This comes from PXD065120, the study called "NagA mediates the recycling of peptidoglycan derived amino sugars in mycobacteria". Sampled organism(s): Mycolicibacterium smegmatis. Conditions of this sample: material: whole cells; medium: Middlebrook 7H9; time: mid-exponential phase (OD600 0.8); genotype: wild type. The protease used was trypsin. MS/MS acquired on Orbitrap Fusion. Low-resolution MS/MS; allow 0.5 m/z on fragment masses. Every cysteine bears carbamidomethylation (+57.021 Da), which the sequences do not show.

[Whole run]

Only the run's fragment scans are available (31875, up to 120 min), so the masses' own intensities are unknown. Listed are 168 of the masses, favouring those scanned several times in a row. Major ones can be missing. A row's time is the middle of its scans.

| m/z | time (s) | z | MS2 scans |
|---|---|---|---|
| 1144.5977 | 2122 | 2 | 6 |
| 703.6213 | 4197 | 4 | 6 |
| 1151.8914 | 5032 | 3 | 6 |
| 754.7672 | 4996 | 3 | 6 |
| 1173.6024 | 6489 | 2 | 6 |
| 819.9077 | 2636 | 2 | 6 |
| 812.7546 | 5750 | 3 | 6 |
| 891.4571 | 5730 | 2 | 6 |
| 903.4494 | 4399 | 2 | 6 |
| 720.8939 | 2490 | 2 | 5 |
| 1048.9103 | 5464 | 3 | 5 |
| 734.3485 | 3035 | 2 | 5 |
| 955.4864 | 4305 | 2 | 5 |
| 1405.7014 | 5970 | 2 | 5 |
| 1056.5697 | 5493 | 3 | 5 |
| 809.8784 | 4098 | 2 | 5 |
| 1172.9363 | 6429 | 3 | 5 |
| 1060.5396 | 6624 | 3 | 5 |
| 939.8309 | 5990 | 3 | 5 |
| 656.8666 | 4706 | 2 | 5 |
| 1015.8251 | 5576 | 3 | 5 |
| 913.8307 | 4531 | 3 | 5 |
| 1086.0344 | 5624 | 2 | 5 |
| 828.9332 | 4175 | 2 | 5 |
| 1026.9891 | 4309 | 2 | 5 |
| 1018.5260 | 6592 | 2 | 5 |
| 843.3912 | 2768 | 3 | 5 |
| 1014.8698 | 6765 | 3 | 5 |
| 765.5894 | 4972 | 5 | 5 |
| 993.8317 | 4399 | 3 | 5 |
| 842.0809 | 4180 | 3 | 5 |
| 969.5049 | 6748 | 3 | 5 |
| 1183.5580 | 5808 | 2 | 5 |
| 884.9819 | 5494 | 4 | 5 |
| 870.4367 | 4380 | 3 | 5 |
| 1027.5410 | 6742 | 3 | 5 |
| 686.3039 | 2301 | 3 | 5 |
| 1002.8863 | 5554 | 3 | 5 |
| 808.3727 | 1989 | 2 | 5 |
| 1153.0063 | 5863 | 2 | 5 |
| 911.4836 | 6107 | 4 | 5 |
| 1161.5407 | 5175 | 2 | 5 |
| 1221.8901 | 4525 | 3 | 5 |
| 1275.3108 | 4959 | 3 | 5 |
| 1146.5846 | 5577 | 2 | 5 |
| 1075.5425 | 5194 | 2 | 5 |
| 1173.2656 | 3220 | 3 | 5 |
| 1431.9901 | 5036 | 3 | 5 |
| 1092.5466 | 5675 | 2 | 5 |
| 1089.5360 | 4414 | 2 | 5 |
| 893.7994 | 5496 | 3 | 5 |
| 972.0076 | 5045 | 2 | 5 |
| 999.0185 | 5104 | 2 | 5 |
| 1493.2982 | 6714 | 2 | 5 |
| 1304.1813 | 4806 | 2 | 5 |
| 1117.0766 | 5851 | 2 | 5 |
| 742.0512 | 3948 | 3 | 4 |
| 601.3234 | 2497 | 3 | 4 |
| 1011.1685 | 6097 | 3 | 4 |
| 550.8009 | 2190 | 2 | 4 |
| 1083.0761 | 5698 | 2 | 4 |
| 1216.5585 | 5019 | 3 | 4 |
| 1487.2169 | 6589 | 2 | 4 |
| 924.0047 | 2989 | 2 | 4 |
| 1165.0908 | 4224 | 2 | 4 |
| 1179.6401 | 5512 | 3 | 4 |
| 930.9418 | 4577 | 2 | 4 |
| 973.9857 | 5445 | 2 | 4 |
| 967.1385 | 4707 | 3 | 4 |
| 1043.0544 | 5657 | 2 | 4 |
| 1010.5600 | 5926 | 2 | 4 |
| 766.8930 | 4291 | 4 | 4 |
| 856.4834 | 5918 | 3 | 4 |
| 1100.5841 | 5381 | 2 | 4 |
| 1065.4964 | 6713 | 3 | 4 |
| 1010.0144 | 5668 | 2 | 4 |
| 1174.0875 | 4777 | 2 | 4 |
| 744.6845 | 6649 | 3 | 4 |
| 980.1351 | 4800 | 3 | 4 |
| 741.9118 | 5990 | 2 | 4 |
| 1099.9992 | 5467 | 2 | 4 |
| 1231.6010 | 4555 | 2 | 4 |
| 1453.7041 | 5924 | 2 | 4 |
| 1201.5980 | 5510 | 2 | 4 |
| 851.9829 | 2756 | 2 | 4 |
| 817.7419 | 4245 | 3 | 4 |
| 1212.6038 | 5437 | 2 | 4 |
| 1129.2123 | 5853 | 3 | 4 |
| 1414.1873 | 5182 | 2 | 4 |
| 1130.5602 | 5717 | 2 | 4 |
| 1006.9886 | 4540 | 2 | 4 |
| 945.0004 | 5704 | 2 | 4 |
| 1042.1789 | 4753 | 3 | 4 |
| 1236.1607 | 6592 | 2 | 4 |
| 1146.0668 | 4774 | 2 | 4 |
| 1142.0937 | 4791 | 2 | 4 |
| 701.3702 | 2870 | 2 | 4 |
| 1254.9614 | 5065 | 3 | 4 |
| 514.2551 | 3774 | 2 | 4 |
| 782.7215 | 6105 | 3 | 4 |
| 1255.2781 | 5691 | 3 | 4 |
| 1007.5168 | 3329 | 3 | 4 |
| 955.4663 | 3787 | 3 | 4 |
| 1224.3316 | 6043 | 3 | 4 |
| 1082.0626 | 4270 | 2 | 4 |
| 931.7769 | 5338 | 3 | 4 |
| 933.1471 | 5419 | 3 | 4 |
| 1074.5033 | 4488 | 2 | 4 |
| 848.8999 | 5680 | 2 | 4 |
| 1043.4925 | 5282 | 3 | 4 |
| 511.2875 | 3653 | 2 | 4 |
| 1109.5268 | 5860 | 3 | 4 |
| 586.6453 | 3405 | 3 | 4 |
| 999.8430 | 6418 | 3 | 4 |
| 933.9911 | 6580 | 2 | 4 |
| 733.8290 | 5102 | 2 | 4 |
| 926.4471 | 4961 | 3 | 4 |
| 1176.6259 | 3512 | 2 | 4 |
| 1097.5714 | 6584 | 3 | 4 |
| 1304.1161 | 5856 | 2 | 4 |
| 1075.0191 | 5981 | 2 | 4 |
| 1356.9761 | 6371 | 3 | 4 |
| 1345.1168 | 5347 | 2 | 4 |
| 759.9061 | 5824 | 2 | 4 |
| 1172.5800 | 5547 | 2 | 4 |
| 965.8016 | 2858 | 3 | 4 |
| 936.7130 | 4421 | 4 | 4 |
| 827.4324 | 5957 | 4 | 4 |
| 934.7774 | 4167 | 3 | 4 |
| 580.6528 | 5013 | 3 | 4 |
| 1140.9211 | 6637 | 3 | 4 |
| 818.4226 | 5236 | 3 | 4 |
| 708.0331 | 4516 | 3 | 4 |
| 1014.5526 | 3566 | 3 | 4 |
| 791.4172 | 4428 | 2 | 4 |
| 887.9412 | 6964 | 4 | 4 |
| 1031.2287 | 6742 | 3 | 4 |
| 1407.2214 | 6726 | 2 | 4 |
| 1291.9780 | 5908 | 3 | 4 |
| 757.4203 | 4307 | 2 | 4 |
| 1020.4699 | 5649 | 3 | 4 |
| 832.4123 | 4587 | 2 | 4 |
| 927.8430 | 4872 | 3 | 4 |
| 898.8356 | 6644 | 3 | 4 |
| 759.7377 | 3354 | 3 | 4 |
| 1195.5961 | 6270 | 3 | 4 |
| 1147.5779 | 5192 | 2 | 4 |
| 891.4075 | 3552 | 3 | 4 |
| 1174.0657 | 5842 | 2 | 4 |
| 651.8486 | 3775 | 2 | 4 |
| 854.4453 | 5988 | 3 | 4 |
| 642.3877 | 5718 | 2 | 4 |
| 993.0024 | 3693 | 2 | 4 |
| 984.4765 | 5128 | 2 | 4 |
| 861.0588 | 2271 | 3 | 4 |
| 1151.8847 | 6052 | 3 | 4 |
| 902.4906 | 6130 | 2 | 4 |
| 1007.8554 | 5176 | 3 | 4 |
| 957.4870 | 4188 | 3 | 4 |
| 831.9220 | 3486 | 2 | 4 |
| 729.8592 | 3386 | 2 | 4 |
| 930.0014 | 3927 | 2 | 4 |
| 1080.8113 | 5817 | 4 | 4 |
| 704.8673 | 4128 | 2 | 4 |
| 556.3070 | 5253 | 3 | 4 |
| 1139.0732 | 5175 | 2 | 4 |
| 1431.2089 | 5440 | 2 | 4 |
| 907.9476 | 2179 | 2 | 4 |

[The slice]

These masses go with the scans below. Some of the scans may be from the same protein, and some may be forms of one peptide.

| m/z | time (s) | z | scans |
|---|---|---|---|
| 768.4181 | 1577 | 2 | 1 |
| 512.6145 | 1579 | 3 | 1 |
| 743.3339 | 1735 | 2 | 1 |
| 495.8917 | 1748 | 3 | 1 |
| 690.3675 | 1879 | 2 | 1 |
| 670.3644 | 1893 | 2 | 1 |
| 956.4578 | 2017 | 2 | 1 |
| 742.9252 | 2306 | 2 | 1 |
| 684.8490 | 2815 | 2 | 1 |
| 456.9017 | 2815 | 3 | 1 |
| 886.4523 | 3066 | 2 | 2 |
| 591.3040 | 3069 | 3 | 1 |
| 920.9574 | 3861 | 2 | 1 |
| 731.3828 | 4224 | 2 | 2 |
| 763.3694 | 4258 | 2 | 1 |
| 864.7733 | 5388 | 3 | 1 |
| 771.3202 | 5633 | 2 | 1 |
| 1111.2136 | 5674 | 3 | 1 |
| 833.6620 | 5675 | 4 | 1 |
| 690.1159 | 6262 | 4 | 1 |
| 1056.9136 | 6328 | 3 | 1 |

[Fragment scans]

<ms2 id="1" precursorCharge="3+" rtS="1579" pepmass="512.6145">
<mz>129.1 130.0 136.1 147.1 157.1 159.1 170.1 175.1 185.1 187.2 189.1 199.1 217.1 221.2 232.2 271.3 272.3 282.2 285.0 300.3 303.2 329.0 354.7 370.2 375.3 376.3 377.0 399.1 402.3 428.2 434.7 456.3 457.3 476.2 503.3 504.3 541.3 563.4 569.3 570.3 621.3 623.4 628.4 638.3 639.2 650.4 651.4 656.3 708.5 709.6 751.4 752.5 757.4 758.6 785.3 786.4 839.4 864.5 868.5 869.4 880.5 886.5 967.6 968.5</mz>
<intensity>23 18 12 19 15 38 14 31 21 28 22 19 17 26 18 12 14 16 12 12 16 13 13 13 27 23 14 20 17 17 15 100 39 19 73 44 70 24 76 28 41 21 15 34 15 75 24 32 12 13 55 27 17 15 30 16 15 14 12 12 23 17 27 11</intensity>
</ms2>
Assignment: RQGGGISETFTVRK
Probability: 99%
Source protein: Large ribosomal subunit protein bL19 (rplS, A0QV42)
Explained peaks:
456.3 → b5
569.3 → b6 or y10++
650.4 → y5
503.3 → y4
751.4 → y6
457.3 → b5 isotope
638.3 → b7-H2O
656.3 → b7
785.3 → b8
752.5 → y6 isotope
967.6 → y8
651.4 → y5 isotope
880.5 → y7
129.1 → a1 or y1-H2O
399.1 → b4 or y11+++
147.1 → y1
886.5 → b9
428.2 → a5
402.3 → y3
786.4 → b8 isotope
303.2 → y2
434.7 → b9-H2O++
639.2 → b7-H2O isotope
329.0 → b7++
968.5 → y8 isotope

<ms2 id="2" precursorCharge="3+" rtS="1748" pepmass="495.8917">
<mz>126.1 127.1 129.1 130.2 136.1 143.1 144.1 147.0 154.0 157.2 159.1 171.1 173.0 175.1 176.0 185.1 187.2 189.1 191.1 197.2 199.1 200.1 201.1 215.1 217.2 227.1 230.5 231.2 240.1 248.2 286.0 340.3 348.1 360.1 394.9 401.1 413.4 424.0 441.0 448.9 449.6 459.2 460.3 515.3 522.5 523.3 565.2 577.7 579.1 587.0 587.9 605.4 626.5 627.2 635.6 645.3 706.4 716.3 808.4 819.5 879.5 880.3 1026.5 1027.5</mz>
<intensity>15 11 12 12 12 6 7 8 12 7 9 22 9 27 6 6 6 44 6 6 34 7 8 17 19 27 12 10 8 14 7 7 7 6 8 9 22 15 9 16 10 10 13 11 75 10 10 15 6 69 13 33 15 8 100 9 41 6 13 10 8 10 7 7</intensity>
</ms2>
Assignment: SEPEFAYSDRER
Probability: 99%
Source protein: DNA gyrase subunit B (gyrB, A0QNE0)
Explained peaks:
635.6 → y10++
522.5 → y8++
587.0 → y9++
189.1 → a2
199.1 → b2-H2O
175.1 → y1
413.4 → y6++
217.2 → b2
448.9 → y7++
626.5 → y10-H2O++
424.0 → y10+++
460.3 → y3
808.4 → y6-NH3
136.1 → Imm-Y
645.3 → y5-NH3
879.5 → y7-NH3
1026.5 → b9
157.2 → y1-H2O

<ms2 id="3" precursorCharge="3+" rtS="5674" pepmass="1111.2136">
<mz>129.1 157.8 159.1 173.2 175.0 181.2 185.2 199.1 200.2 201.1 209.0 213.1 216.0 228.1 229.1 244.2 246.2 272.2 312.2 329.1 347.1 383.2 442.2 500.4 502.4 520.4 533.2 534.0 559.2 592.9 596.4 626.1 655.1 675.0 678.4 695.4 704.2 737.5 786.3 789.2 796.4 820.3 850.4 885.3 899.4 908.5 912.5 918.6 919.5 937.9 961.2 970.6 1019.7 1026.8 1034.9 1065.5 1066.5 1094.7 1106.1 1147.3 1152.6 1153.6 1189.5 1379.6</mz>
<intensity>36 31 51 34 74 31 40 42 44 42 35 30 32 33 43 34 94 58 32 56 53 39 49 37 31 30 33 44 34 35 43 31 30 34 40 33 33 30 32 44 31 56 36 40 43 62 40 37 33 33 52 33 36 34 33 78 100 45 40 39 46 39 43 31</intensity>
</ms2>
Assignment: MNTLDFVDQASLRDDIPTFSPGDTVNVHVK
Probability: 90%
Source protein: Large ribosomal subunit protein bL19 (rplS, A0QV42)
Explained peaks:
246.2 → y2
1065.5 → y10
329.1 → b3-H2O
347.1 → b3
442.2 → b4-H2O
1152.6 → y11
596.4 → y5
383.2 → y3
1153.6 → y11 isotope
129.1 → y1-H2O
695.4 → y6
1379.6 → y25++
796.4 → y7
737.5 → b13-H2O++

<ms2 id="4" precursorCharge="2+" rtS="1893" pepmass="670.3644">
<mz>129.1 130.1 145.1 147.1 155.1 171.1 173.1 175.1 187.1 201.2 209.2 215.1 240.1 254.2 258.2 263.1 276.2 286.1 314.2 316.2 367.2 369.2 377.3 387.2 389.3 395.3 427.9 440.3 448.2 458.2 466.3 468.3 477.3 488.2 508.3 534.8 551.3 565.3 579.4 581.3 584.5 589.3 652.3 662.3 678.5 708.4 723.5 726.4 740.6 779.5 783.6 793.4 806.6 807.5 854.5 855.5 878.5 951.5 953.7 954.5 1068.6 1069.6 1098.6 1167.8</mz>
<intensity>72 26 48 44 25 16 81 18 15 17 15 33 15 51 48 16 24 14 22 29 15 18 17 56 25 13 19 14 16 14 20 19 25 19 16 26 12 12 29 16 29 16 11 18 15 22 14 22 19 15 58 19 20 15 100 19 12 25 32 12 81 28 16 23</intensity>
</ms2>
Assignment: ATVDVAGHTVIEK
Probability: 99%
Source protein: KanY protein (MSMEI_6117, I7FUI2)
Explained peaks:
854.5 → y8
1068.6 → y10
173.1 → b2
129.1 → y1-H2O
783.6 → y7
387.2 → b4
254.2 → b3-H2O
145.1 → a2
258.2 → y2-H2O
147.1 → y1
953.7 → y9
584.5 → y11++
1069.6 → y10 isotope
534.8 → y10++
389.3 → y3
477.3 → y9++
155.1 → b2-H2O
951.5 → b10
276.2 → y2
1167.8 → y11
708.4 → y6-H2O
726.4 → y6
488.2 → y4
427.9 → y8++
855.5 → y8 isotope
468.3 → b5-H2O
369.2 → b4-H2O
589.3 → y5
723.5 → a8
954.5 → y9 isotope

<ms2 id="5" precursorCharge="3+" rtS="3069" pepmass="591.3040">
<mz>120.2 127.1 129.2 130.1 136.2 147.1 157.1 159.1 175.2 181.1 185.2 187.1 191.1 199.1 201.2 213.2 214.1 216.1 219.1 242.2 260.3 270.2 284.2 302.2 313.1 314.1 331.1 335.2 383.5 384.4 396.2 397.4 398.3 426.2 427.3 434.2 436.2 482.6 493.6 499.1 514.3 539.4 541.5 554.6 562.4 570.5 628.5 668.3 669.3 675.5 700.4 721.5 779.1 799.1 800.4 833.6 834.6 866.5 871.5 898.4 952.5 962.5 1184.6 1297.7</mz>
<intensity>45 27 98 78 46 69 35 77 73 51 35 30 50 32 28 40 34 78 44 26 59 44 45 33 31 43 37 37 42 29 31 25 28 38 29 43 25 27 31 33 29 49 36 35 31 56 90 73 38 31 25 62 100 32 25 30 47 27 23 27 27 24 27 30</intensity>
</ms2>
Assignment: SQDWVERPDGTQILK
Probability: 99%
Source protein: DUF3109 family protein (MSMEG_0938, A0QR03)
Explained peaks:
779.1 → y13++
129.2 → y1-H2O
628.5 → y11++
216.1 → b2
159.1 → Imm-W
147.1 → y1
721.5 → y12++
260.3 → y2
331.1 → b3
562.4 → y14+++
187.1 → y3++
514.3 → y9++
242.2 → y2-H2O
700.4 → b12++
436.2 → y8++
871.5 → y8

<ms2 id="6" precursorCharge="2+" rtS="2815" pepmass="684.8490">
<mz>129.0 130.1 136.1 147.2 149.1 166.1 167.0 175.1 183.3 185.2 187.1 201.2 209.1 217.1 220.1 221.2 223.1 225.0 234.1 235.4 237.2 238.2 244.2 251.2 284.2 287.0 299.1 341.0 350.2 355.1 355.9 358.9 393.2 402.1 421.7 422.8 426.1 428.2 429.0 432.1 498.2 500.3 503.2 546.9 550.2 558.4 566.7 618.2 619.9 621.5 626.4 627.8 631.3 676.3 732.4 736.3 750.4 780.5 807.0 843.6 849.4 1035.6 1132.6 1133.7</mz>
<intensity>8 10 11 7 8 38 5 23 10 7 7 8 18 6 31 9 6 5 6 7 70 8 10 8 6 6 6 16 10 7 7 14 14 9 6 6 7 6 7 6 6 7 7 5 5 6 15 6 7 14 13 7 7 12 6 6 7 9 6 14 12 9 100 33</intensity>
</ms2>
Assignment: VHPGEVELDFAR
Probability: 99%
Source protein: DUF3109 family protein (MSMEG_0938, A0QR03)
Explained peaks:
1132.6 → y10
237.2 → b2
1133.7 → y10 isotope
175.1 → y1
209.1 → a2
566.7 → y10++
621.5 → y5
393.2 → y3
843.6 → b8-H2O
626.4 → y11-H2O++
849.4 → y7
1035.6 → y9
750.4 → y6
732.4 → y6-H2O

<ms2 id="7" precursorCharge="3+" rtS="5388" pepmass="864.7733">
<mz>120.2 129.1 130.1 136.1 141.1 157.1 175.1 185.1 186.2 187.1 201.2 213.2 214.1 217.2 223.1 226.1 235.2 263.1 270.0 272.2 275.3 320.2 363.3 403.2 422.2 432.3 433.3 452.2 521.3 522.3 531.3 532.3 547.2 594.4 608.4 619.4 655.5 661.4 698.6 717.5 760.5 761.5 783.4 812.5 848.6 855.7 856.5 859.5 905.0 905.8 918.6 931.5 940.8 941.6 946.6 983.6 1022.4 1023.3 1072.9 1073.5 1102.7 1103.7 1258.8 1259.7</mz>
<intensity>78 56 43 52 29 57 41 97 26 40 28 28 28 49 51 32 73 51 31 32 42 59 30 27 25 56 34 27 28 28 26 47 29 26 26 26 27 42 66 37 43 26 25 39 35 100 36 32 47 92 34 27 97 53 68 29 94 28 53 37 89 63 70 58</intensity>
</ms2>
Assignment: FDGETYAVSGGLHGVGVSVVNALSTR
Probability: 99%
Source protein: DNA gyrase subunit B (gyrB, A0QNE0)
Explained peaks:
855.7 → y18++
940.8 → y20++
1022.4 → y21++
1102.7 → y11
120.2 → Imm-F
235.2 → a2
1258.8 → y13
946.6 → y9
698.6 → y14++
1103.7 → y11 isotope
320.2 → b3
1259.7 → y13 isotope
1072.9 → y22++
136.1 → Imm-Y
263.1 → b2
905.0 → y19++
760.5 → y7
661.4 → y6
175.1 → y1
859.5 → y8
363.3 → y3
547.2 → y5
931.5 → y20-H2O++
761.5 → y7 isotope
783.4 → y16++

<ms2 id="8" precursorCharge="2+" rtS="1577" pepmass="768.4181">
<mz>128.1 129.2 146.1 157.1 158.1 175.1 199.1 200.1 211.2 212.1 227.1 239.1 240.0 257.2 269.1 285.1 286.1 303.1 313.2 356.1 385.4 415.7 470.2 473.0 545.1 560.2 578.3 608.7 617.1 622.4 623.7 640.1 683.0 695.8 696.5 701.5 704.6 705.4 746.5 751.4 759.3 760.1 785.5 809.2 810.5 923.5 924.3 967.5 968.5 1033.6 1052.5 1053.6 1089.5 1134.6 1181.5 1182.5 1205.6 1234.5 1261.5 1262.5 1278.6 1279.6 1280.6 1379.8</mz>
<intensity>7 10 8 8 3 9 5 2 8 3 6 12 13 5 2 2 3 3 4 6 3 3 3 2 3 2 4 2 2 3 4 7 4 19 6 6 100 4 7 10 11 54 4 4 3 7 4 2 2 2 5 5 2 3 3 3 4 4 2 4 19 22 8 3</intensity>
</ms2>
Assignment: no confident match

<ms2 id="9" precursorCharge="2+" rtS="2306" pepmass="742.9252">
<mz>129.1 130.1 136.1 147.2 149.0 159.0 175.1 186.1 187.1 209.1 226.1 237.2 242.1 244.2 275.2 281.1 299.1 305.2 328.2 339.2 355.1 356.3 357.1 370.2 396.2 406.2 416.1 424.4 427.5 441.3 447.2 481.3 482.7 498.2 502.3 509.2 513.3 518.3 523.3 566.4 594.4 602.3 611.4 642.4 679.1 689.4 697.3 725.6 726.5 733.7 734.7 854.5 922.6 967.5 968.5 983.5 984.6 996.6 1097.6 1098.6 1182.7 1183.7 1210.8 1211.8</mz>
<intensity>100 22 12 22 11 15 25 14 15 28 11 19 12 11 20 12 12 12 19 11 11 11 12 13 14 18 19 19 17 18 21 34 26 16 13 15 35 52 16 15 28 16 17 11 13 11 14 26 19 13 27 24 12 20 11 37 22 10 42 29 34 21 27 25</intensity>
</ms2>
Assignment: RIQDEVLENLKK
Probability: 99%
Source protein: KanY protein (MSMEI_6117, I7FUI2)
Explained peaks:
129.1 → a1
1097.6 → b9
983.5 → b8
513.3 → b4
1182.7 → a10
1098.6 → b9 isotope
1210.8 → b10
1211.8 → b10 isotope
854.5 → b7
984.6 → b8 isotope
147.2 → y1
275.2 → y2
370.2 → a3
502.3 → y4
642.4 → b5

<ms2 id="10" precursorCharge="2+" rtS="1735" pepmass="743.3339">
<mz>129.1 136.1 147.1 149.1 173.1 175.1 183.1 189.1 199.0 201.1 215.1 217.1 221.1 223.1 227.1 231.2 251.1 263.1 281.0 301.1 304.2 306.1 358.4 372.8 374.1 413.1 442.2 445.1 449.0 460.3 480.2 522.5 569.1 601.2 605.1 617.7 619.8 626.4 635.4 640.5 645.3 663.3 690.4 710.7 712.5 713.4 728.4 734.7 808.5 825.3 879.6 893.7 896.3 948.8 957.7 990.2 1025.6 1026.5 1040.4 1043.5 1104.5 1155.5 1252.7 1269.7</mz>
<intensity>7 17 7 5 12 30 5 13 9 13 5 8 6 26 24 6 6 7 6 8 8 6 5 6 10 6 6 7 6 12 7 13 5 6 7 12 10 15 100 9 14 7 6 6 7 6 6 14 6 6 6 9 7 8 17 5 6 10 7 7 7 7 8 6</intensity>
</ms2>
The same neutral mass as scan 2, at another charge and at about the same time. The peaks in common include scan 2's b2, b9, y1, y3, y8++ and y10++.
Assignment: SEPEFAYSDRER
Probability: 99%
Source protein: DNA gyrase subunit B (gyrB, A0QNE0)
Explained peaks:
635.4 → y10++
175.1 → y1
136.1 → Imm-Y
626.4 → y10-H2O++
645.3 → y5-NH3
522.5 → y8++
189.1 → a2
460.3 → y3
1026.5 → b9
199.0 → b2-H2O
1252.7 → y10-NH3
217.1 → b2
304.2 → y2
1155.5 → y9-NH3
896.3 → y7
1043.5 → y8
1269.7 → y10
442.2 → y3-H2O
825.3 → y6
808.5 → y6-NH3
1025.6 → y8-H2O

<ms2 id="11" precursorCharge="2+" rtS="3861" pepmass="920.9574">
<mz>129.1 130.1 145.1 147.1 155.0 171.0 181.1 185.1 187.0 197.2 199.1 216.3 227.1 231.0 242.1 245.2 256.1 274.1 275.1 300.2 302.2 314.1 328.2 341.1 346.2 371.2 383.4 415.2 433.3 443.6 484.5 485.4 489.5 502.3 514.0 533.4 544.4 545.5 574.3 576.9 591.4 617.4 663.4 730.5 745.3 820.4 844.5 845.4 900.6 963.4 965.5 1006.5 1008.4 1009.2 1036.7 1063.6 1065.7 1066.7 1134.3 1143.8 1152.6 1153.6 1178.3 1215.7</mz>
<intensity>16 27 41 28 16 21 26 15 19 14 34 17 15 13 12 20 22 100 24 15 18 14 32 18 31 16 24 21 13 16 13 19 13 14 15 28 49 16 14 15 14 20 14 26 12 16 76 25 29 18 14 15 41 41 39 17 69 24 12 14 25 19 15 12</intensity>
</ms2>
Compared with scan 3, this peptide measures about 1490.72 Da lighter. The peaks in common include that scan's y3, y10 and y11.
Assignment: DDIPTFSPGDTVNVHVK
Probability: 90%
Source protein: Large ribosomal subunit protein bL19 (rplS, A0QV42)
Explained peaks:
1065.7 → y10
147.1 → y1
533.4 → y10++
130.1 → y1-NH3
1152.6 → y11
1066.7 → y10 isotope
383.4 → y3
1153.6 → y11 isotope
129.1 → y1-H2O
576.9 → y11++
231.0 → b2

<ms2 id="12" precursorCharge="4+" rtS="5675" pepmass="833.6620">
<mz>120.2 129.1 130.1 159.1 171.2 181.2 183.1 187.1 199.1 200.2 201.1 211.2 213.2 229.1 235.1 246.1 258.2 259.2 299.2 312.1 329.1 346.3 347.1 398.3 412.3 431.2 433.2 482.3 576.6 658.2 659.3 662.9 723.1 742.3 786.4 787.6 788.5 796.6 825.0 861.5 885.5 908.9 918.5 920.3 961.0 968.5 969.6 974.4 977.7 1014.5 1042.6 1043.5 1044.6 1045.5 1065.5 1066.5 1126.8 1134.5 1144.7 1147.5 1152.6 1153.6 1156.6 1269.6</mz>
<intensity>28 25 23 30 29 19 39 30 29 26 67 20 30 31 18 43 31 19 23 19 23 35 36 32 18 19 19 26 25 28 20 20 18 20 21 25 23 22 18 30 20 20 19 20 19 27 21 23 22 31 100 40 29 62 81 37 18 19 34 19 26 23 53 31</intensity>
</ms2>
The same neutral mass as scan 3, in a different charge state and at about the same time. The peaks in common include that scan's b3, y10 and y11.
Assignment: MNTLDFVDQASLRDDIPTFSPGDTVNVHVK
Probability: 90%
Source protein: Large ribosomal subunit protein bL19 (rplS, A0QV42)
Explained peaks:
1065.5 → y10
246.1 → y2 or b2
1066.5 → y10 isotope
347.1 → b3
229.1 → b2-NH3 or y2-NH3
861.5 → b15++
120.2 → Imm-F
968.5 → y9
482.3 → y4
1152.6 → y11
129.1 → y1-H2O
1153.6 → y11 isotope
329.1 → b3-H2O
969.6 → y9 isotope
908.9 → b16-H2O++

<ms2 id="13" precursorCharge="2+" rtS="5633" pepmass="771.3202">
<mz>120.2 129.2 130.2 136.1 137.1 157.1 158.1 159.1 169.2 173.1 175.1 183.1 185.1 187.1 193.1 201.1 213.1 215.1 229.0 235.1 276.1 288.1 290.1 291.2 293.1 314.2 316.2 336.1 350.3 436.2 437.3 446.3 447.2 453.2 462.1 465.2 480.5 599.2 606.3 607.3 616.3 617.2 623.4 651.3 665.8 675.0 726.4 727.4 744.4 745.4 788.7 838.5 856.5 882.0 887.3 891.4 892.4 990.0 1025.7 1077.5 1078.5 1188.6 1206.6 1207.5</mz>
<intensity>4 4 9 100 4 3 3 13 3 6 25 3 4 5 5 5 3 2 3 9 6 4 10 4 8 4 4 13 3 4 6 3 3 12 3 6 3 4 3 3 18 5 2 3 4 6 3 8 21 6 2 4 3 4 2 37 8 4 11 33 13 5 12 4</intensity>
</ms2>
Assignment: DGYEWFQYYDR
Probability: 99%
Source protein: DNA gyrase subunit B (gyrB, A0QNE0)
Explained peaks:
136.1 → Imm-Y
891.4 → y6
1077.5 → y7
175.1 → y1
744.4 → y5
616.3 → y4
1078.5 → y7 isotope
336.1 → b3
159.1 → Imm-W
1206.6 → y8
453.2 → y3
290.1 → y2
892.4 → y6 isotope
727.4 → y5-NH3
173.1 → b2
465.2 → b4
745.4 → y5 isotope
1188.6 → y8-H2O
617.2 → y4 isotope
436.2 → y3-NH3
1207.5 → y8 isotope
599.2 → y4-NH3
120.2 → Imm-F
158.1 → y1-NH3
726.4 → y5-H2O
651.3 → b5
446.3 → y6++
157.1 → y1-H2O

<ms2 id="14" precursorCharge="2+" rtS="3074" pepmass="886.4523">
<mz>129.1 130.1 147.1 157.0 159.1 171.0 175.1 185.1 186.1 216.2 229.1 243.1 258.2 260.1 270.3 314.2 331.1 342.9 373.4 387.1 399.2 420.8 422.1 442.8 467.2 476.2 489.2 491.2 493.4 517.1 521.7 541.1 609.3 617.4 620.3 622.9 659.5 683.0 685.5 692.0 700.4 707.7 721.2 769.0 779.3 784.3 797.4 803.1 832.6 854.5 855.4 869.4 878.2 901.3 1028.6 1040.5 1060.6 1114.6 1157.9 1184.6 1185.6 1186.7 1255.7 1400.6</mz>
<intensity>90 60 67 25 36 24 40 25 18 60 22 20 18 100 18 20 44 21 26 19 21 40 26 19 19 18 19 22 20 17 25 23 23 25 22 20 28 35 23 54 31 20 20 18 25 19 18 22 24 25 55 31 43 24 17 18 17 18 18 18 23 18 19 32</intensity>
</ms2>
The same neutral mass as scan 5, at another charge and at about the same time. The peaks in common include that scan's b2, b3, b12++, y1 and y2.
Assignment: SQDWVERPDGTQILK
Probability: 99%
Source protein: DUF3109 family protein (MSMEG_0938, A0QR03)
Explained peaks:
260.1 → y2
129.1 → y1-H2O
147.1 → y1
216.2 → b2
331.1 → b3
159.1 → Imm-W
700.4 → b12++
659.5 → y6
373.4 → y3
854.5 → y8-NH3
901.3 → b7
243.1 → y2-NH3
314.2 → b3-NH3
1255.7 → y11
489.2 → a4
517.1 → b4

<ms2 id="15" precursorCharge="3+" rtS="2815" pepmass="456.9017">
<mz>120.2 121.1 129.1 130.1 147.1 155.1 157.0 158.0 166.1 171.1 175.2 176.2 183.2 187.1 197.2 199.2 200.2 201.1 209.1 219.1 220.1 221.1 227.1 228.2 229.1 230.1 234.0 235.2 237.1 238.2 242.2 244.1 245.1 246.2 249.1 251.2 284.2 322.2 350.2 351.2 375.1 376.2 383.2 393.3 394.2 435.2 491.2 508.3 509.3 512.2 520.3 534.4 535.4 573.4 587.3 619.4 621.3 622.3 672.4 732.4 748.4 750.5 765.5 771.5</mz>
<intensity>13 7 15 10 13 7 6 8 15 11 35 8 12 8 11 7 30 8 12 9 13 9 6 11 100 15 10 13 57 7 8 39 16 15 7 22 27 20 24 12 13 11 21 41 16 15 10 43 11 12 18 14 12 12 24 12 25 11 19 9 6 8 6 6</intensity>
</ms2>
The same neutral mass as scan 6, at another charge and at about the same time. Recurring here: that scan's b2, y1, y3, y5 and y6.
Assignment: VHPGEVELDFAR
Probability: 99%
Source protein: DUF3109 family protein (MSMEG_0938, A0QR03)
Explained peaks:
229.1 → y2-NH3
237.1 → b2
508.3 → y4
393.3 → y3
175.2 → y1
621.3 → y5
520.3 → b5
246.2 → y2
120.2 → Imm-F
619.4 → b6
209.1 → a2
509.3 → y4 isotope
197.2 → y3++
228.2 → y2-H2O
622.3 → y5 isotope
491.2 → y4-NH3
750.5 → y6
748.4 → b7

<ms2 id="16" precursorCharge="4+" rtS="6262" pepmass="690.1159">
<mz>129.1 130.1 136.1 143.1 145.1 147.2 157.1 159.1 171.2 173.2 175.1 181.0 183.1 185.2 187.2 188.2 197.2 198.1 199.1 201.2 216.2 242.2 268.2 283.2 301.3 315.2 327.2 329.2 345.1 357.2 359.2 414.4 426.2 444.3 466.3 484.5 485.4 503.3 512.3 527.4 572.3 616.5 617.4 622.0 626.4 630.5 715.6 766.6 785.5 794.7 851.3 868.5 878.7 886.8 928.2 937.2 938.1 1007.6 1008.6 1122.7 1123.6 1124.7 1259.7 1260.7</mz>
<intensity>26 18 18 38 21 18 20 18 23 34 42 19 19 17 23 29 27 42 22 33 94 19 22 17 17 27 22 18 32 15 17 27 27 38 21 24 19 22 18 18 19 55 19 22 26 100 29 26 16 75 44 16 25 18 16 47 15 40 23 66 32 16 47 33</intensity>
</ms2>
Assignment: NTEVQSIITALGTGIHDEFDISKLR
Probability: 99%
Source protein: DNA gyrase subunit B (gyrB, A0QNE0)
Explained peaks:
630.5 → y10++
216.2 → b2
794.7 → y14++
1122.7 → y9
616.5 → y5
1259.7 → y10
937.2 → y17++
851.3 → y15++
198.1 → b2-H2O
175.1 → y1
1007.6 → y8
444.3 → b4
173.2 → b3++
1260.7 → y10 isotope
1123.6 → y9 isotope
345.1 → b3
715.6 → y12++
188.2 → a2
426.2 → b4-H2O
1008.6 → y8 isotope
327.2 → b3-H2O
157.1 → y1-H2O
617.4 → y5 isotope
572.3 → b5
886.8 → y16++
785.5 → y14-H2O++
868.5 → b8-NH3
928.2 → y17-H2O++

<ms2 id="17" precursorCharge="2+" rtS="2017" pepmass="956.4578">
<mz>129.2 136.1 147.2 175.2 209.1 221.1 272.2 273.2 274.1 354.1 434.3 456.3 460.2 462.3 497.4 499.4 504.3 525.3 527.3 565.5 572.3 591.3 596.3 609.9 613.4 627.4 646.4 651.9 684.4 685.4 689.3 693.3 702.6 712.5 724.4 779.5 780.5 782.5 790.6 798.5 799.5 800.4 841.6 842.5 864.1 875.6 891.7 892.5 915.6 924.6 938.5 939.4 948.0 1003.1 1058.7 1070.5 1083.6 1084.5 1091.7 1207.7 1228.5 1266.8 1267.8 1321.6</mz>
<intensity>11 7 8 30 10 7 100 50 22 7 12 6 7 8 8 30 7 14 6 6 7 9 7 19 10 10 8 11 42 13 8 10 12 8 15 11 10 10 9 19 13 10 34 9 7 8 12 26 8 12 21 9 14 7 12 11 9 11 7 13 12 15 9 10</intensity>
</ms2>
Assignment: KGYLEDDEYDGKPNLR
Probability: 99%
Source protein: DUF3109 family protein (MSMEG_0938, A0QR03)
Explained peaks:
684.4 → y6
175.2 → y1
499.4 → y4
892.5 → y15++
799.5 → y7
685.4 → y6 isotope
434.3 → a4
1228.5 → b10
1321.6 → y11
782.5 → y13++ or y7-NH3
627.4 → y5
591.3 → b5
462.3 → b4
689.3 → b6-NH3
864.1 → y14++
1091.7 → y9
136.1 → Imm-Y

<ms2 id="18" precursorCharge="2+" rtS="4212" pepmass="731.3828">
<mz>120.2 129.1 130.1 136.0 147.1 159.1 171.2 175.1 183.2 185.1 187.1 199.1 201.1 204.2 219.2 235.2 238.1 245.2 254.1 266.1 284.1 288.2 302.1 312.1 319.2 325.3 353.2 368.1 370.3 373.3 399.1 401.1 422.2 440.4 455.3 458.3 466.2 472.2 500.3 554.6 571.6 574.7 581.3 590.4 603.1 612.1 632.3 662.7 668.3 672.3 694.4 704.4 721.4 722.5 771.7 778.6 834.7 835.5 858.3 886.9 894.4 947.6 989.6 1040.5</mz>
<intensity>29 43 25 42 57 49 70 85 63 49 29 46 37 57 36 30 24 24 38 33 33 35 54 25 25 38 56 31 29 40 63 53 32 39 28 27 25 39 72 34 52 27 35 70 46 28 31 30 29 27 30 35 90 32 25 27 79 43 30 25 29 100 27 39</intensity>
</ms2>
Assignment: TPIQQSIIDFDGK
Probability: 99%
Source protein: DNA gyrase subunit B (gyrB, A0QNE0)
Explained peaks:
171.2 → a2
147.1 → y1
204.2 → y2
199.1 → b2
129.1 → y1-H2O
440.4 → b4
581.3 → y5
284.1 → a3
422.2 → b4-H2O
694.4 → y6
894.4 → y8
187.1 → y2-NH3
120.2 → Imm-F
312.1 → b3
466.2 → y4
319.2 → y3

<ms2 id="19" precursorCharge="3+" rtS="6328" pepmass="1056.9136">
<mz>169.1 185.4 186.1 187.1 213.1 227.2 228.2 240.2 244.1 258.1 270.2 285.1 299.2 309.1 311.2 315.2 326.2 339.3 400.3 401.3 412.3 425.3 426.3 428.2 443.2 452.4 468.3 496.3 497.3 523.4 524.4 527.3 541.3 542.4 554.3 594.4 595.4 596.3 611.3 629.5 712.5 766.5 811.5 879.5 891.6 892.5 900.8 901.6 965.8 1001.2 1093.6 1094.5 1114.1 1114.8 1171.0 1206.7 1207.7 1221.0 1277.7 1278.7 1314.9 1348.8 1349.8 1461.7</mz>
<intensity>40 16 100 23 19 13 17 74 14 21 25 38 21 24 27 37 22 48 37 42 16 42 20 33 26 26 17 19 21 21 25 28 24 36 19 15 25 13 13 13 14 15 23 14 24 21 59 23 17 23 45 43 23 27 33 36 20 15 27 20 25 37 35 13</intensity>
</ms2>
Assignment: GQVSAVSTVLINAEPAAVLAAISDYQTVRPK
Probability: 99%
Source protein: KanY protein (MSMEI_6117, I7FUI2)
Explained peaks:
186.1 → b2
900.8 → y17++
1093.6 → y9
425.3 → b5-H2O
169.1 → b2-NH3
285.1 → b3
1348.8 → y12
315.2 → b7++
400.3 → y3
542.4 → b6
1206.7 → y10
1349.8 → y12 isotope
1171.0 → y22++
1277.7 → y11
443.2 → b5
524.4 → b6-H2O
891.6 → y7
1114.1 → y21++
811.5 → b9-H2O
1278.7 → y11 isotope
1207.7 → y10 isotope
244.1 → y2
1461.7 → y13
227.2 → y2-NH3
629.5 → b7
611.3 → b7-H2O

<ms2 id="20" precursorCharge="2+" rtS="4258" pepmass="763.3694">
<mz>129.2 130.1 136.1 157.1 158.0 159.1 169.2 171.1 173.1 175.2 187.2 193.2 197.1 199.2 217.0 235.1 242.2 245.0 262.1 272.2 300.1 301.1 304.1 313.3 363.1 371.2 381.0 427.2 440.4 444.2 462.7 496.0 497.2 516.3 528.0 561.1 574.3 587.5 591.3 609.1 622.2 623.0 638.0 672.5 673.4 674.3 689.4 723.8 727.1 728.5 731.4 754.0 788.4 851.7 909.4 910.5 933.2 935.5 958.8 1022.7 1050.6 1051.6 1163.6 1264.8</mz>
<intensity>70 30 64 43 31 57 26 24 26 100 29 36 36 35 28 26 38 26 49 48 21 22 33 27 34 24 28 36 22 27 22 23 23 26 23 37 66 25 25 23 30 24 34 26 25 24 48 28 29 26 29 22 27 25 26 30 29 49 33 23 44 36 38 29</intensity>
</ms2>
Assignment: M(+15.99)NTLDFVDQASLR
Probability: 99%
Source protein: Large ribosomal subunit protein bL19 (rplS, A0QV42)
Explained peaks:
175.2 → y1
574.3 → y5
262.1 → b2
935.5 → y8
689.4 → y6
1050.6 → y9
157.1 → y1-H2O
1163.6 → y10
1051.6 → y9 isotope
363.1 → b3
788.4 → y7
245.0 → b2-NH3
591.3 → b5

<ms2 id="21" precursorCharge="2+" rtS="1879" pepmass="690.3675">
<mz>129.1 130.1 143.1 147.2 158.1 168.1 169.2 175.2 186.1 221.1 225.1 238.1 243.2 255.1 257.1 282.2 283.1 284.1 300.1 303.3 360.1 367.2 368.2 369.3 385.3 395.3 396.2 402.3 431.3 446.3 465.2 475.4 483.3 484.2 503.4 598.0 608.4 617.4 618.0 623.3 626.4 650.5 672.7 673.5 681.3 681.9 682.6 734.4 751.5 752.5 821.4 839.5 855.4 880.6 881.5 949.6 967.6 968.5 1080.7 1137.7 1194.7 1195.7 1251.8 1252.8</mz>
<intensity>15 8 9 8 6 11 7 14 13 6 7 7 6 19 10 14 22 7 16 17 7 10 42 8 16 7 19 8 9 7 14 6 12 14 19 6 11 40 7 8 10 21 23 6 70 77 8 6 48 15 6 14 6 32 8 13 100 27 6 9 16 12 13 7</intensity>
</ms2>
Compared with scan 1, the neutral mass is about 156.10 Da lighter. Shared peaks include that scan's y1, y2, y3, y4, y5, y6, y7 and y8. Shifted by that mass: scan 1's b5 to 300.1 (b4 here).
Assignment: QGGGISETFTVRK
Probability: 99%
Source protein: Large ribosomal subunit protein bL19 (rplS, A0QV42)
Explained peaks:
967.6 → y8
681.3 → precursor-H2O++
751.5 → y6
617.4 → b12++ or y12-H2O++
880.6 → y7
968.5 → y8 isotope
283.1 → b4-NH3
650.5 → y5
396.2 → b5-NH3
503.4 → y4
303.3 → y2
300.1 → b4
385.3 → a5 or y3-NH3
1194.7 → y11
752.5 → y6 isotope
129.1 → y1-H2O
282.2 → b4-H2O
484.2 → y8++
1251.8 → y12
186.1 → b2
949.6 → y8-H2O
1195.7 → y11 isotope
483.3 → b6-NH3
168.1 → b2-H2O
626.4 → y12++
1137.7 → y10
881.5 → y7 isotope
402.3 → y3
147.2 → y1
225.1 → b3-H2O
395.3 → b5-H2O
1252.8 → y12 isotope
598.0 → y11++
243.2 → b3
158.1 → a2
475.4 → y8-H2O++
1080.7 → y9

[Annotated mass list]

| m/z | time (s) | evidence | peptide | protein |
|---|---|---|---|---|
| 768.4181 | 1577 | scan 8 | unknown | - |
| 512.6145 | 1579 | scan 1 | RQGGGISETFTVRK | rplS |
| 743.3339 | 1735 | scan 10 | SEPEFAYSDRER | gyrB |
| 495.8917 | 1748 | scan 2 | SEPEFAYSDRER | gyrB |
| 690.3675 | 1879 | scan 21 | QGGGISETFTVRK | rplS |
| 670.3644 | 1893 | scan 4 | ATVDVAGHTVIEK | KanY protein (I7FUI2) |
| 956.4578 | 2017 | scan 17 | KGYLEDDEYDGKPNLR | DUF3109 family protein (A0QR03) |
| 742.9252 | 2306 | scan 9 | RIQDEVLENLKK | KanY protein (I7FUI2) |
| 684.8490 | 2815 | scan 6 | VHPGEVELDFAR | DUF3109 family protein (A0QR03) |
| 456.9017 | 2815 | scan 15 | VHPGEVELDFAR | DUF3109 family protein (A0QR03) |
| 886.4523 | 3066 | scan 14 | SQDWVERPDGTQILK | DUF3109 family protein (A0QR03) |
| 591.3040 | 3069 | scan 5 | SQDWVERPDGTQILK | DUF3109 family protein (A0QR03) |
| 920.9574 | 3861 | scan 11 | DDIPTFSPGDTVNVHVK | rplS |
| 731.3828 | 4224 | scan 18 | TPIQQSIIDFDGK | gyrB |
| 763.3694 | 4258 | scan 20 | M(+15.99)NTLDFVDQASLR | rplS |
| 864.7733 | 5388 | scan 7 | FDGETYAVSGGLHGVGVSVVNALSTR | gyrB |
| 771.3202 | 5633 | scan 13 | DGYEWFQYYDR | gyrB |
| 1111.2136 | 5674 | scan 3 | MNTLDFVDQASLRDDIPTFSPGDTVNVHVK | rplS |
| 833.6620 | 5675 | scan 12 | MNTLDFVDQASLRDDIPTFSPGDTVNVHVK | rplS |
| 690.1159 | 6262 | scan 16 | NTEVQSIITALGTGIHDEFDISKLR | gyrB |
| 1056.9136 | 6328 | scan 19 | GQVSAVSTVLINAEPAAVLAAISDYQTVRPK | KanY protein (I7FUI2) |

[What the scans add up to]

- Scans 1, 3, 11, 12, 20 and 21: 5 peptides of Large ribosomal subunit protein bL19 (rplS, A0QV42). These scans cover residues 1-30 and 49-62 of its 113 residues.
- Scans 2, 7, 10, 13, 16 and 18: 5 peptides of DNA gyrase subunit B (gyrB, A0QNE0). These scans cover residues 109-134, 142-152, 269-281, 499-523 and 576-587 of its 675 residues.
- Scans 4, 9 and 19: 3 peptides of KanY protein (MSMEI_6117, I7FUI2). These scans cover residues 2-32, 70-82 and 130-141 of its 145 residues.
- Scans 5, 6, 14, 15 and 17: 3 peptides of DUF3109 family protein (MSMEG_0938, A0QR03). These scans cover residues 4-15, 100-115 and 166-180 of its 266 residues.